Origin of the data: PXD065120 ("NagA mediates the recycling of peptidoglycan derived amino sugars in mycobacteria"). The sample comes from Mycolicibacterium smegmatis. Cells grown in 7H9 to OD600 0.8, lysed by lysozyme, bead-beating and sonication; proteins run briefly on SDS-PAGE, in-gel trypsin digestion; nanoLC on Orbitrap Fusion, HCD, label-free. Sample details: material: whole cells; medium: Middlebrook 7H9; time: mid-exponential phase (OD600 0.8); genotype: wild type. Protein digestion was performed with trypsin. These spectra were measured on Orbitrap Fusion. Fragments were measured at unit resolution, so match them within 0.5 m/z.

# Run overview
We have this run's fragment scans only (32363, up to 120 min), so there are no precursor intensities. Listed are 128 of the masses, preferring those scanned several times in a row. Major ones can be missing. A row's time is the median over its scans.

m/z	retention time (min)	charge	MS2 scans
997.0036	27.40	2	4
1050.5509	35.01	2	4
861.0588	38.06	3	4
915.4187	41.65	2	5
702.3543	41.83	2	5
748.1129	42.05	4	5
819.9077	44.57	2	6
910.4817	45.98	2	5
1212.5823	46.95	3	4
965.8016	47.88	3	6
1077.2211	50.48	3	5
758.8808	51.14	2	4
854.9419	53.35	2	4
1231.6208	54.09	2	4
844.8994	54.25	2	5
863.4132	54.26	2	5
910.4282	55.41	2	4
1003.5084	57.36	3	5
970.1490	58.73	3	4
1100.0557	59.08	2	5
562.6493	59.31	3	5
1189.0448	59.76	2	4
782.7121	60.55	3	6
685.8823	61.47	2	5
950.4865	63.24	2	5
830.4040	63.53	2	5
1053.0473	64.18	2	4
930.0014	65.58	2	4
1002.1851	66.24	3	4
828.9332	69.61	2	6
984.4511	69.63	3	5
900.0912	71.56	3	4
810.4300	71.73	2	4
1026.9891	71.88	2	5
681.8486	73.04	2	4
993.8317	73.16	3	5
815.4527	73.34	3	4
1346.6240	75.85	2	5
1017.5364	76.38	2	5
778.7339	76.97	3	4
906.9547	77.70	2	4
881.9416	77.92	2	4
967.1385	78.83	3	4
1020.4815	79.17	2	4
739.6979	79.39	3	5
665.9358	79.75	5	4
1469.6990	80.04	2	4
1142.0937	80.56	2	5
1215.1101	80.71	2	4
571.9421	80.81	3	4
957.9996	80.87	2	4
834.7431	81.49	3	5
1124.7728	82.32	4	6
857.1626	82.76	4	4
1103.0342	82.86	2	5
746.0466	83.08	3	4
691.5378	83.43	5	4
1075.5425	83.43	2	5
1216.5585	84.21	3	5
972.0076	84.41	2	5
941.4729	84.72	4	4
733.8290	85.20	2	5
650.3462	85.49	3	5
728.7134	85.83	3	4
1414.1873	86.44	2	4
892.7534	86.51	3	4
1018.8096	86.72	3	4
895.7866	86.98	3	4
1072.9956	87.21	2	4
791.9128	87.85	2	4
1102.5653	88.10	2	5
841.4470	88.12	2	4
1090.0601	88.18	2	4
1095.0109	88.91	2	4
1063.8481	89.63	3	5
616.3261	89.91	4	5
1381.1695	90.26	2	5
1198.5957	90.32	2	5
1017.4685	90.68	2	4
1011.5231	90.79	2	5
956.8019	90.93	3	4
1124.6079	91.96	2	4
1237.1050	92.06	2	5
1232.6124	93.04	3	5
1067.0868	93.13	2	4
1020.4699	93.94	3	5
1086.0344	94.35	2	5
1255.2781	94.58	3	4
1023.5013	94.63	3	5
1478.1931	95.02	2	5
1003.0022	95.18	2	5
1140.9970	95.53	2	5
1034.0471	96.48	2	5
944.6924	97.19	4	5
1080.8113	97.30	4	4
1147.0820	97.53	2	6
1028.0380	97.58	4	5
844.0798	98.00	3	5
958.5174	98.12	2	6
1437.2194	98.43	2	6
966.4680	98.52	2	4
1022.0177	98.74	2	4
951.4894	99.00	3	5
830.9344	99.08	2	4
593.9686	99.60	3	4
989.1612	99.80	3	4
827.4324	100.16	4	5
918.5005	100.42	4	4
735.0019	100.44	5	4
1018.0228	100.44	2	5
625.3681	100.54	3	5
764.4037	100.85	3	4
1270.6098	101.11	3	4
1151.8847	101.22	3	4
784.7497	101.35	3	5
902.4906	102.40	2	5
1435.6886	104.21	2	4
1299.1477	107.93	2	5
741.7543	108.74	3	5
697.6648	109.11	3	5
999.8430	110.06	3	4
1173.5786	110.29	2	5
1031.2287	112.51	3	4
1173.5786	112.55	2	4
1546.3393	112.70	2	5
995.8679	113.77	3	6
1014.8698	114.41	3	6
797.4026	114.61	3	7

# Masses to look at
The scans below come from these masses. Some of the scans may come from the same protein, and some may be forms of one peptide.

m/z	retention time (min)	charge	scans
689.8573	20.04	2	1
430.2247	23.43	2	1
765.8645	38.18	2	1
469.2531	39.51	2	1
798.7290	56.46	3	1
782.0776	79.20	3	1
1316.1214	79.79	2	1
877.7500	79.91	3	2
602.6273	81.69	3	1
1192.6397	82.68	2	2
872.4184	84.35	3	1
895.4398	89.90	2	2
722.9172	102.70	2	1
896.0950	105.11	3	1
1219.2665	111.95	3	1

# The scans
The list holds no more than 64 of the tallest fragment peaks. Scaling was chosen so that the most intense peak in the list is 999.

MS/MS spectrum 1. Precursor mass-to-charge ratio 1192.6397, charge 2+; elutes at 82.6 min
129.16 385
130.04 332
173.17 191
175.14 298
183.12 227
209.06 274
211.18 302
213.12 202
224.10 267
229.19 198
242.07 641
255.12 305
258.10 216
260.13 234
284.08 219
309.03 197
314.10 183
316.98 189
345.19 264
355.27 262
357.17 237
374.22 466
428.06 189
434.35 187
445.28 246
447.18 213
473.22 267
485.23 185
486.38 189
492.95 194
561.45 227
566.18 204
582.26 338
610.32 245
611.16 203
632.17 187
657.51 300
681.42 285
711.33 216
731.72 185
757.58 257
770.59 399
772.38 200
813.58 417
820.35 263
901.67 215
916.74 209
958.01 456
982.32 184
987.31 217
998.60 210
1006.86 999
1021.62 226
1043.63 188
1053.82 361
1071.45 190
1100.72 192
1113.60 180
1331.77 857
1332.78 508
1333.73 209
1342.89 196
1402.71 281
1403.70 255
Peptide call: ASTIPLYVHAPYLINVASANNR
Estimated confidence: 99%
Protein: Endonuclease IV (MSMEG_1383, A0QS81)
Peak annotations: 175.14 [y1], 242.07 [b3-H2O], 260.13 [b3], 345.19 [a4], 355.27 [b4-H2O], 561.45 [y5], 632.17 [y6], 657.51 [b12++ or y12-H2O++], 770.59 [y14++ or b14++], 901.67 [y16++], 958.01 [y17++], 982.32 [b9], 1006.86 [y18++], 1053.82 [b10], 1071.45 [y10], 1113.60 [y20++], 1331.77 [y12], 1332.78 [y12 isotope], 1402.71 [y13], 1403.70 [y13 isotope]

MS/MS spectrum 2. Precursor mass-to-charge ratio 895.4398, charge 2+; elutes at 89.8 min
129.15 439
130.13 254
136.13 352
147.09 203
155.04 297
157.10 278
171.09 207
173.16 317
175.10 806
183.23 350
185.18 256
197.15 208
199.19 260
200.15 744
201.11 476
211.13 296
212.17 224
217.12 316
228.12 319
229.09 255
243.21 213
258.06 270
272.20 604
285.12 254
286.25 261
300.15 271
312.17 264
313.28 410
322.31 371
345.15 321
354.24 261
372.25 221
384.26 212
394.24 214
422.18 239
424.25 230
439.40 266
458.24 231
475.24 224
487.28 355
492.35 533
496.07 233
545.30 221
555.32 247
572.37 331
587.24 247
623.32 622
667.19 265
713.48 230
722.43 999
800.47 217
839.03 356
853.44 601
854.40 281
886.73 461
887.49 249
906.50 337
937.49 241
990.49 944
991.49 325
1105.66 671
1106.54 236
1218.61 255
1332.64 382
Peptide call: LSEQNLDHMVMGIFR
Estimated confidence: 99%
Protein: Thiamine pyrophosphate enzyme-like TPP-binding protein (MSMEI_4527, I7GCM1)
Peak annotations: 157.10 [y1-H2O], 173.16 [a2], 175.10 [y1], 312.17 [b3-H2O], 322.31 [y2], 458.24 [b4], 475.24 [y4-NH3], 492.35 [y4], 555.32 [b5-NH3], 572.37 [b5], 623.32 [y5], 667.19 [b6-H2O or y11++], 722.43 [y6], 800.47 [b7], 839.03 [y14++], 853.44 [y7], 854.40 [y7 isotope], 886.73 [precursor-H2O++], 937.49 [b8], 990.49 [y8], 991.49 [y8 isotope], 1105.66 [y9], 1106.54 [y9 isotope], 1218.61 [y10], 1332.64 [y11]

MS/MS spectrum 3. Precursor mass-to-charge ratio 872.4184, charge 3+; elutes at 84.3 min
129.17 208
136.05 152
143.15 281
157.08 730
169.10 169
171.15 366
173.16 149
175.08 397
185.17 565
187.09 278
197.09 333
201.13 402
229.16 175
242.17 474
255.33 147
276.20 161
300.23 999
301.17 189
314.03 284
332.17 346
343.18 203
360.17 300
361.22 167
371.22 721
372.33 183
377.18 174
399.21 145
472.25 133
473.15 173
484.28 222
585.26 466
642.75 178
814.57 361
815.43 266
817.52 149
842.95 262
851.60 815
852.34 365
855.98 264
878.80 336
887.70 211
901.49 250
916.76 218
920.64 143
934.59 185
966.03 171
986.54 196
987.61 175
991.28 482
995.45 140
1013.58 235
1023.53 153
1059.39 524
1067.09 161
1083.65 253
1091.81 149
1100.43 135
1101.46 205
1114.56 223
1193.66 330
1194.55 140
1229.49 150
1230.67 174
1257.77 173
Peptide call: ALDALDTDVPVYLENTAGGDHAMAR
Estimated confidence: 99%
Protein: Endonuclease IV (MSMEG_1383, A0QS81)
Peak annotations: 136.05 [Y immonium], 157.08 [a2 or y1-H2O], 175.08 [y1], 185.17 [b2], 229.16 [y2-NH3], 300.23 [b3], 343.18 [a4], 360.17 [y3-NH3], 371.22 [b4], 372.33 [b4 isotope], 377.18 [y3], 484.28 [b5], 585.26 [y5], 814.57 [y8], 851.60 [y16++], 986.54 [y10], 1100.43 [y11], 1229.49 [y12]

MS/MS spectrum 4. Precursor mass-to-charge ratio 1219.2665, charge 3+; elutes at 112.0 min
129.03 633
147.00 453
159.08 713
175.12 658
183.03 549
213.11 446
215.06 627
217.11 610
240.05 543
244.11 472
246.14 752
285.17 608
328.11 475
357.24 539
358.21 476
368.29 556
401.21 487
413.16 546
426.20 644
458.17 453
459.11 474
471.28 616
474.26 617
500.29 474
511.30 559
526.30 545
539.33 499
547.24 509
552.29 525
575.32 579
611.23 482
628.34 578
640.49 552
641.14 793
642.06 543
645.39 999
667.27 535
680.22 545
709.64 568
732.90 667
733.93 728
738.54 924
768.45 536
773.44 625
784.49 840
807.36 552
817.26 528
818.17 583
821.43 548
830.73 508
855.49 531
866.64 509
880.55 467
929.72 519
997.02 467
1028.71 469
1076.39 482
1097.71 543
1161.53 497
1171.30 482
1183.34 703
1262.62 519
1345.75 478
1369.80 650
Peptide call: MLIGSHVDNTDPLAAAAADGADVVQFFLGNPQSWK
Estimated confidence: 90%
Protein: Endonuclease IV (MSMEG_1383, A0QS81)
Peak annotations: 147.00 [y1], 159.08 [W immonium], 217.11 [a2], 645.39 [y5], 732.90 [b14++], 738.54 [b7], 768.45 [b15++], 929.72 [y8], 1076.39 [y9]

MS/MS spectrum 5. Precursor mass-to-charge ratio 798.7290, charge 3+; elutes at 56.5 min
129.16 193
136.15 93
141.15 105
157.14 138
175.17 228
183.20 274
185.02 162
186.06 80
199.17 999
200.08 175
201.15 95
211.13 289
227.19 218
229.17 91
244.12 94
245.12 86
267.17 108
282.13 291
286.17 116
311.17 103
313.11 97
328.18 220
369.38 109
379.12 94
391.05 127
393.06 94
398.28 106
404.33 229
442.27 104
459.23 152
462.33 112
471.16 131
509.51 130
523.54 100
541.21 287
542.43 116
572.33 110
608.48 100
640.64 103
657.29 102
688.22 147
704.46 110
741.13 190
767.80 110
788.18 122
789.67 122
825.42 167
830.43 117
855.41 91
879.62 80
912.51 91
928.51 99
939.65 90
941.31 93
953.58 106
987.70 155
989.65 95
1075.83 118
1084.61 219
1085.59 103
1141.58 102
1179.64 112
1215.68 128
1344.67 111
Peptide call: IIEDTLVEHELNYHFHEGAK
Estimated confidence: 99%
Protein: Histidine kinase (MSMEG_0934, A0QQZ9)
Peak annotations: 129.16 [y1-H2O], 136.15 [Y immonium], 199.17 [a2], 227.19 [b2], 328.18 [a3], 404.33 [y4], 471.16 [b4], 541.21 [y5], 572.33 [b5], 608.48 [y10++ or y15+++], 688.22 [y6], 825.42 [y7], 855.41 [y14++], 1179.64 [b10], 1215.68 [y10], 1344.67 [y11]

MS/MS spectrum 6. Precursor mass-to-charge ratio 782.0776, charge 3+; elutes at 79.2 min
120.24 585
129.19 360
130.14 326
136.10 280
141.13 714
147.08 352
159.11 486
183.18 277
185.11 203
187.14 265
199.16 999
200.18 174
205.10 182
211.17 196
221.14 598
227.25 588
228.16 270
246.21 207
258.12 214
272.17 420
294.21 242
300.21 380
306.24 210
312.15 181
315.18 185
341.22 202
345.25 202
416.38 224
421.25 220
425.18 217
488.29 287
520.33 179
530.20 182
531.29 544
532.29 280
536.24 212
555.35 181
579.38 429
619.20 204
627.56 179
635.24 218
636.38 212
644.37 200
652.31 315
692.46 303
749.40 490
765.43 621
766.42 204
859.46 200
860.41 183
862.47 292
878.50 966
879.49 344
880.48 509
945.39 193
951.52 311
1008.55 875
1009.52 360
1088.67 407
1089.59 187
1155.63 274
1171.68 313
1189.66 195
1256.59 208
Peptide call: LINLTHGEPITFGADGEYAVVK
Estimated confidence: 99%
Protein: Thiamine pyrophosphate enzyme-like TPP-binding protein (MSMEI_4527, I7GCM1)
Peak annotations: 120.24 [F immonium], 129.19 [y1-H2O], 136.10 [Y immonium], 147.08 [y1], 199.16 [a2], 227.25 [b2], 246.21 [y2], 341.22 [b3], 345.25 [y3], 416.38 [y4], 488.29 [b9++], 555.35 [b5], 579.38 [y5], 692.46 [b6], 749.40 [b7], 765.43 [y7], 766.42 [y7 isotope], 862.47 [y8-H2O], 878.50 [b8], 879.49 [b8 isotope], 880.48 [y8], 951.52 [y9], 1008.55 [y10], 1009.52 [y10 isotope], 1088.67 [b10], 1089.59 [b10 isotope], 1155.63 [y11], 1171.68 [b11-H2O], 1189.66 [b11], 1256.59 [y12]

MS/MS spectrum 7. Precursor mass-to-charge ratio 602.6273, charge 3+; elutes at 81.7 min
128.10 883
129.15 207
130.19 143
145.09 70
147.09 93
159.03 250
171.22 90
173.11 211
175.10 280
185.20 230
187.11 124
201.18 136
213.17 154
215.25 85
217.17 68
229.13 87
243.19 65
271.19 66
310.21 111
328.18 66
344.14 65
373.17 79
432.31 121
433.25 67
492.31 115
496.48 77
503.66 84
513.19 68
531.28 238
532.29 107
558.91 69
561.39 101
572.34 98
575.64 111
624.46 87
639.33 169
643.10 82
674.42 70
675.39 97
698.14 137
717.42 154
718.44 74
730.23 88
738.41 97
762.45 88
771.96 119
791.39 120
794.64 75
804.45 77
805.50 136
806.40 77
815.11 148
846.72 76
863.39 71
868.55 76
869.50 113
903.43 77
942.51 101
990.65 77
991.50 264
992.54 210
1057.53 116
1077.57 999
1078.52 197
Relative to scan 2, the neutral mass is about 16.00 Da heavier. Shared peaks include that scan's b5, y1 and y4. Moved by the same mass: scan 2's y5 to 639.33, y6 to 738.41, y7 to 869.50.
Peptide call: LSEQNLDHMVM[+15.9949]GIFR
Estimated confidence: 99%
Protein: Thiamine pyrophosphate enzyme-like TPP-binding protein (MSMEI_4527, I7GCM1)
Peak annotations: 173.11 [a2], 175.10 [y1], 201.18 [b2], 492.31 [y4], 503.66 [y8++], 561.39 [y9++], 572.34 [b5], 639.33 [y5], 738.41 [y6], 869.50 [y7]

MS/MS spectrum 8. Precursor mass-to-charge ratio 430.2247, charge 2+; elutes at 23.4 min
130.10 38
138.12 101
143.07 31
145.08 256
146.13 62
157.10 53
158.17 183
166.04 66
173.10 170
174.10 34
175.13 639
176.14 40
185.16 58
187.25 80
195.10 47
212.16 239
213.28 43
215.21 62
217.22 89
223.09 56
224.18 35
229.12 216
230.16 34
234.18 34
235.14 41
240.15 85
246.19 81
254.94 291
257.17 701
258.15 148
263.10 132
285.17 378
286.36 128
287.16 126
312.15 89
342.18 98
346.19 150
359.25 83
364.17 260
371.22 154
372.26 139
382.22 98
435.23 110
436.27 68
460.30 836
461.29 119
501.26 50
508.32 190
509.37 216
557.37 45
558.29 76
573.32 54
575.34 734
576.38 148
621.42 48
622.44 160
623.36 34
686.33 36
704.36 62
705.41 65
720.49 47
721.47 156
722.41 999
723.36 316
Peptide call: HFDTIAR
Estimated confidence: 99%
Protein: Endonuclease IV (MSMEG_1383, A0QS81)
Peak annotations: 157.10 [y1-H2O], 175.13 [y1], 229.12 [y2-NH3], 246.19 [y2], 257.17 [a2], 285.17 [b2], 359.25 [y3], 382.22 [b3-H2O], 460.30 [y4], 461.29 [y4 isotope], 501.26 [b4], 557.37 [y5-H2O], 558.29 [y5-NH3], 575.34 [y5], 576.38 [y5 isotope], 704.36 [y6-H2O], 705.41 [y6-NH3], 722.41 [y6], 723.36 [y6 isotope]

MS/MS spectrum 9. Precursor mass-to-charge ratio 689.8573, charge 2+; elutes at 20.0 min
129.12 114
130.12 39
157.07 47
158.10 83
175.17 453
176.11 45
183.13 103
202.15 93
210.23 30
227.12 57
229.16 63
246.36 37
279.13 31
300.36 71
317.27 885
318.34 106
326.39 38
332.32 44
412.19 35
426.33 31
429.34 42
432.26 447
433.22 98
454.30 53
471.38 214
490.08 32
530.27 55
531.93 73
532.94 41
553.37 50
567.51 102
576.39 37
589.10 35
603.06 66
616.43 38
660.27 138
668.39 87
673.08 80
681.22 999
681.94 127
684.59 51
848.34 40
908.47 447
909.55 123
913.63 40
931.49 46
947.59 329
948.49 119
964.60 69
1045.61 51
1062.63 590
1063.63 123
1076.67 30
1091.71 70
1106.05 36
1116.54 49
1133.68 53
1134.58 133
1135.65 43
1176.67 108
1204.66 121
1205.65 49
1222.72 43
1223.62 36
Peptide call: KVSRPTYDDAAR
Estimated confidence: 99%
Protein: Thiamine pyrophosphate enzyme-like TPP-binding protein (MSMEI_4527, I7GCM1)
Peak annotations: 157.07 [y1-H2O], 158.10 [y1-NH3], 175.17 [y1], 210.23 [b2-H2O], 229.16 [y2-NH3], 246.36 [y2], 317.27 [y3], 432.26 [y4], 433.22 [y4 isotope], 454.30 [b4-NH3], 471.38 [b4], 530.27 [y5-NH3], 567.51 [b10++ or y10-H2O++], 576.39 [y10++], 681.22 [precursor-H2O++], 908.47 [y8], 909.55 [y8 isotope], 947.59 [b8], 948.49 [b8 isotope], 1045.61 [b9-NH3], 1062.63 [b9], 1063.63 [b9 isotope], 1116.54 [b10-NH3], 1134.58 [y10-NH3], 1135.65 [y10-NH3 isotope], 1176.67 [a11], 1204.66 [b11], 1205.65 [b11 isotope]

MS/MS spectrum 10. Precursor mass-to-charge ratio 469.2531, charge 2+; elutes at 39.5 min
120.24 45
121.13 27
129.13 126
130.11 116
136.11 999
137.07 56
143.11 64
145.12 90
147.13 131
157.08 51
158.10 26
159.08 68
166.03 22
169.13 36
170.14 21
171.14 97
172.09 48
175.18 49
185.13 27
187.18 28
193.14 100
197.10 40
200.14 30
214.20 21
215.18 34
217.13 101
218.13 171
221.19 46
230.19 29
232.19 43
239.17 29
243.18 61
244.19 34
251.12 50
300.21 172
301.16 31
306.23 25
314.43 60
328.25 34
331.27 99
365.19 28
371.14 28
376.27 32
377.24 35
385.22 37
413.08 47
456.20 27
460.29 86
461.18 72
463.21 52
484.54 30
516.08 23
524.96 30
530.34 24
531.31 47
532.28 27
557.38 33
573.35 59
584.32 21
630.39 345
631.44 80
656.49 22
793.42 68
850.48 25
Peptide call: SGYGLEIAK
Estimated confidence: 99%
Protein: Thiamine pyrophosphate enzyme-like TPP-binding protein (MSMEI_4527, I7GCM1)
Peak annotations: 129.13 [y1-H2O], 136.11 [Y immonium], 145.12 [b2], 147.13 [y1], 200.14 [y2-H2O], 218.13 [y2], 331.27 [y3], 365.19 [b4], 573.35 [y5], 630.39 [y6], 631.44 [y6 isotope], 793.42 [y7], 850.48 [y8]

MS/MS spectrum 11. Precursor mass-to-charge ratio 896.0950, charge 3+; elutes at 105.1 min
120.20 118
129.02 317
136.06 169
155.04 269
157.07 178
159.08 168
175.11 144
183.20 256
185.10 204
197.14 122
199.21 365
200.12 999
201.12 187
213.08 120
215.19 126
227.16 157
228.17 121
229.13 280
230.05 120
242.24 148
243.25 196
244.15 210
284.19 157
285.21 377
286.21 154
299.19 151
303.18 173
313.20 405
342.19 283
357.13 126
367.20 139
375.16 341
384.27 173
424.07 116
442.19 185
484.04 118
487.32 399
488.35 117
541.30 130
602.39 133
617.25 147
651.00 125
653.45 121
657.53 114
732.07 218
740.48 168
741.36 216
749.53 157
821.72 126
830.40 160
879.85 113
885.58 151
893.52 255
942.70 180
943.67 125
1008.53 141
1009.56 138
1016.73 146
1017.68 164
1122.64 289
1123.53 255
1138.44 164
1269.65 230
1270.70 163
Peptide call: GAALVEIM[+15.9949]QDC[+57.0215]PIFN[+0.9840]DGSFDALRK with an M+2 precursor
Estimated confidence: 55%
Competing matches: GAALVEIM[+15.9949]Q[+0.9840]DC[+57.0215]PIFNDGSFDALRK with an M+2 precursor (35%)
Protein: Thiamine pyrophosphate enzyme-like TPP-binding protein (MSMEI_4527, I7GCM1)
Peak annotations, taking the likeliest candidate: 120.20 [F immonium], 129.02 [b2], 200.12 [b3], 244.15 [y4++], 285.21 [y2-H2O], 303.18 [y2], 313.20 [b4], 375.16 [y6++], 384.27 [a5], 487.32 [y4], 488.35 [y4 isotope], 541.30 [b6], 602.39 [y5], 732.07 [y13-H2O++], 741.36 [y13++], 749.53 [y6], 893.52 [y8], 942.70 [y16++], 1008.53 [y9], 1123.53 [y10], 1269.65 [b23++ or y22-H2O++]

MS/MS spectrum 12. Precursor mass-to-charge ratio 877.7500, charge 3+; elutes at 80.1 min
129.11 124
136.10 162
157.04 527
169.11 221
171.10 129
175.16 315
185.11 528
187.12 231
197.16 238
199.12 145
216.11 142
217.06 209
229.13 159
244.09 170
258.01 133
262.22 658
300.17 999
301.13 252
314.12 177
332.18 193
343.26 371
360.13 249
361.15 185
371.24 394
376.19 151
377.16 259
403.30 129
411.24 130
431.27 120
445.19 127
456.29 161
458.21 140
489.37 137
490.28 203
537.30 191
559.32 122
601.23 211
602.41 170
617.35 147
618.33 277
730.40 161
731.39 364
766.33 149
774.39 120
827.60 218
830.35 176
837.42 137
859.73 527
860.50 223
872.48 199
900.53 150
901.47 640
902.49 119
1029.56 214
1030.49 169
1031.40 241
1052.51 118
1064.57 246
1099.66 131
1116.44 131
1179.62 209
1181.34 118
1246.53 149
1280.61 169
Compared with scan 3, the neutral mass is about 15.99 Da heavier. Recurring here: scan 3's b2, b3, b4 and y1. Moved by the same mass, divided by the ion's charge: scan 3's y5 to 601.23, y8 to 830.35, y11 to 1116.44, y16++ to 859.73.
Peptide call: ALDALDTDVPVYLENTAGGDHAM[+15.9949]AR
Estimated confidence: 90%
Protein: Endonuclease IV (MSMEG_1383, A0QS81)
Peak annotations: 136.10 [Y immonium], 157.04 [y1-H2O or a2], 175.16 [y1], 185.11 [b2], 197.16 [y3++], 229.13 [y2-NH3], 300.17 [b3], 343.26 [a4], 371.24 [b4], 376.19 [y3-NH3], 456.29 [a5], 601.23 [y5], 830.35 [y8], 859.73 [y16++], 901.47 [y9 or b17++], 1116.44 [y11], 1280.61 [y24++]

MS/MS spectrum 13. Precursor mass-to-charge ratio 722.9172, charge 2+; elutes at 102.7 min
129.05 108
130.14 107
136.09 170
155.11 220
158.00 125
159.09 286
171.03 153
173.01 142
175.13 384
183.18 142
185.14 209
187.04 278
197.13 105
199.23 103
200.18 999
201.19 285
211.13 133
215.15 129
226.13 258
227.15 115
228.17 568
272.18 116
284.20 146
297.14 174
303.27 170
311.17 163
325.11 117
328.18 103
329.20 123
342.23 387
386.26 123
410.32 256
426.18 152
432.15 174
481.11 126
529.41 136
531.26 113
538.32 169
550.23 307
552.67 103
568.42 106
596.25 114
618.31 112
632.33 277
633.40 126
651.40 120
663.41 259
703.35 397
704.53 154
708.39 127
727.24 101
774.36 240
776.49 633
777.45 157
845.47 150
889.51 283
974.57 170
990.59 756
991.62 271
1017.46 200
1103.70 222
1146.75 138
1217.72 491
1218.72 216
Peptide call: NINITILLFNNR
Estimated confidence: 99%
Protein: Thiamine pyrophosphate enzyme-like TPP-binding protein (MSMEI_4527, I7GCM1)
Peak annotations: 175.13 [y1], 200.18 [a2], 211.13 [b2-NH3], 228.17 [b2], 272.18 [y2-NH3], 325.11 [b3-NH3], 342.23 [b3], 538.32 [b5-H2O], 550.23 [y4], 651.40 [b6-H2O], 663.41 [y5], 776.49 [y6], 777.45 [y6 isotope], 889.51 [y7], 990.59 [y8], 991.62 [y8 isotope], 1103.70 [y9], 1217.72 [y10], 1218.72 [y10 isotope]

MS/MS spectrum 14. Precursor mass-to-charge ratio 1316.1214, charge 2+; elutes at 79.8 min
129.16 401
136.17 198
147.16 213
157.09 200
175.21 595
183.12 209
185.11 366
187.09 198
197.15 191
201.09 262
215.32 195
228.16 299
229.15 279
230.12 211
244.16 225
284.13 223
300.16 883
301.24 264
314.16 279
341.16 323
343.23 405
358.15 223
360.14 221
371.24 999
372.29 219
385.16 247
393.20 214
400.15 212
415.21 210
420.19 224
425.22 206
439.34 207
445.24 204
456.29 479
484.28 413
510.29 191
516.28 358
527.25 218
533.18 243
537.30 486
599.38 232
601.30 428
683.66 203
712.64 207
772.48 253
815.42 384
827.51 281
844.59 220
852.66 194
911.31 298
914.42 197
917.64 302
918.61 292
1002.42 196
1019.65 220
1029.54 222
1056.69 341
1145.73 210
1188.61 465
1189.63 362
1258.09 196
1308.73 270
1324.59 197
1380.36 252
Same neutral mass as scan 12, at another charge and at about the same time. Recurring here: that scan's b2, b3, b4, y1 and y5.
Peptide call: ALDALDTDVPVYLENTAGGDHAM[+15.9949]AR
Estimated confidence: 90%
Protein: Endonuclease IV (MSMEG_1383, A0QS81)
Peak annotations: 136.17 [Y immonium], 157.09 [y1-H2O or a2], 175.21 [y1], 185.11 [b2], 228.16 [y2-H2O], 300.16 [b3], 343.23 [a4], 371.24 [b4], 372.29 [b4 isotope], 393.20 [y3], 456.29 [a5], 484.28 [b5], 599.38 [b6], 601.30 [y5], 815.42 [b8], 914.42 [b9], 1002.42 [y10]

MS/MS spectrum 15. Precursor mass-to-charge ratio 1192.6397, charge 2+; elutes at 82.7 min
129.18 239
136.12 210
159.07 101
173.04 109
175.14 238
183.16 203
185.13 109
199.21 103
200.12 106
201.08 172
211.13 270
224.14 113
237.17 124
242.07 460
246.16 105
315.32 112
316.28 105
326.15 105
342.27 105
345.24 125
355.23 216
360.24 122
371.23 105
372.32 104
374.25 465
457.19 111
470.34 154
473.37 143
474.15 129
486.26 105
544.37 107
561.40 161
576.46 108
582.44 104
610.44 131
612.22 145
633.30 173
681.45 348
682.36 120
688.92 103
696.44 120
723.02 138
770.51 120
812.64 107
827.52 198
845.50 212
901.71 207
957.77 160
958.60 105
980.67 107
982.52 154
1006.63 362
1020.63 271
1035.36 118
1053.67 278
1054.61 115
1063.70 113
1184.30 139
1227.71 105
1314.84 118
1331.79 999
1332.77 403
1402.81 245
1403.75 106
The same precursor as scan 1 and at about the same time. The peaks in common include scan 1's b9, b10, y1, y5, y12, y13, y16++ and y18++.
Peptide call: ASTIPLYVHAPYLINVASANNR
Estimated confidence: 98%
Protein: Endonuclease IV (MSMEG_1383, A0QS81)
Peak annotations: 136.12 [Y immonium], 159.07 [b2], 175.14 [y1], 242.07 [b3-H2O], 345.24 [a4], 355.23 [b4-H2O], 470.34 [b5], 561.40 [y5], 770.51 [y14++ or b14++], 827.52 [b8-H2O or y8-H2O], 845.50 [y8 or b8], 901.71 [y16++], 958.60 [y9], 982.52 [b9], 1006.63 [y18++], 1053.67 [b10], 1331.79 [y12], 1332.77 [y12 isotope], 1402.81 [y13], 1403.75 [y13 isotope]

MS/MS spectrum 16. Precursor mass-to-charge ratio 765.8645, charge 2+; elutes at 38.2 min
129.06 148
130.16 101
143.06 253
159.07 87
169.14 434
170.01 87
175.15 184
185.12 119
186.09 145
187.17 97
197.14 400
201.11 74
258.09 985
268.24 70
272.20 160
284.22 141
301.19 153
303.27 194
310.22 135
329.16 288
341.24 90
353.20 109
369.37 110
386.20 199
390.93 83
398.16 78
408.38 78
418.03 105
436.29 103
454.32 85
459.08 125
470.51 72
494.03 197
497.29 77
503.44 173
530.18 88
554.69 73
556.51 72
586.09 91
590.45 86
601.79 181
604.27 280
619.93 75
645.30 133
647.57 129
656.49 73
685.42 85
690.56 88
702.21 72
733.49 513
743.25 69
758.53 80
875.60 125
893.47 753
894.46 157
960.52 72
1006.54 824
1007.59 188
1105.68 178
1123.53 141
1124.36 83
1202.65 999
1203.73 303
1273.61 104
Peptide call: AADAPVIC[+57.0215]ETAEAGR
Estimated confidence: 99%
Protein: Endonuclease IV (MSMEG_1383, A0QS81)
Peak annotations: 143.06 [b2], 175.15 [y1], 258.09 [b3], 301.19 [a4], 303.27 [y3], 329.16 [b4], 398.16 [a5], 408.38 [b5-H2O], 497.29 [a6], 503.44 [y5], 601.79 [y11++], 604.27 [y6], 733.49 [y7], 893.47 [y8], 894.46 [y8 isotope], 1006.54 [y9], 1007.59 [y9 isotope], 1105.68 [y10], 1202.65 [y11], 1203.73 [y11 isotope], 1273.61 [y12]

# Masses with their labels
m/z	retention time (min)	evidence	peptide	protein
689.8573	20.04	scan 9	KVSRPTYDDAAR	Thiamine pyrophosphate enzyme-like TPP-binding protein (I7GCM1)
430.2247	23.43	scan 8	HFDTIAR	Endonuclease IV (A0QS81)
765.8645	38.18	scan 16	AADAPVIC[+57.0215]ETAEAGR	Endonuclease IV (A0QS81)
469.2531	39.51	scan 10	SGYGLEIAK	Thiamine pyrophosphate enzyme-like TPP-binding protein (I7GCM1)
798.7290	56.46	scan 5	IIEDTLVEHELNYHFHEGAK	Histidine kinase (A0QQZ9)
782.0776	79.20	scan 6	LINLTHGEPITFGADGEYAVVK	Thiamine pyrophosphate enzyme-like TPP-binding protein (I7GCM1)
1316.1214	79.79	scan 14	ALDALDTDVPVYLENTAGGDHAM[+15.9949]AR	Endonuclease IV (A0QS81)
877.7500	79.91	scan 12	ALDALDTDVPVYLENTAGGDHAM[+15.9949]AR	Endonuclease IV (A0QS81)
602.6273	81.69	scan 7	LSEQNLDHMVM[+15.9949]GIFR	Thiamine pyrophosphate enzyme-like TPP-binding protein (I7GCM1)
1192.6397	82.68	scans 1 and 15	ASTIPLYVHAPYLINVASANNR	Endonuclease IV (A0QS81)
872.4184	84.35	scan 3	ALDALDTDVPVYLENTAGGDHAMAR	Endonuclease IV (A0QS81)
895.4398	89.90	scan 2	LSEQNLDHMVMGIFR	Thiamine pyrophosphate enzyme-like TPP-binding protein (I7GCM1)
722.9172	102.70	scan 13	NINITILLFNNR	Thiamine pyrophosphate enzyme-like TPP-binding protein (I7GCM1)
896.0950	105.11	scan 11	GAALVEIM[+15.9949]QDC[+57.0215]PIFN[+0.9840]DGSFDALRK with an M+2 precursor (uncertain)	Thiamine pyrophosphate enzyme-like TPP-binding protein (I7GCM1)
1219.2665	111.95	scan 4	MLIGSHVDNTDPLAAAAADGADVVQFFLGNPQSWK	Endonuclease IV (A0QS81)

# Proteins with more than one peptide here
- Scans 1, 3, 4, 8, 12, 14, 15 and 16: 5 peptides of Endonuclease IV (MSMEG_1383, A0QS81). These scans cover residues 1-35, 48-69, 115-146 and 224-238 of its 250 residues.
- Scans 2, 6, 7, 9, 10, 11 and 13: 6 peptides of Thiamine pyrophosphate enzyme-like TPP-binding protein (MSMEI_4527, I7GCM1). These scans cover residues 137-148, 216-239, 246-276 and 304-330 of its 360 residues.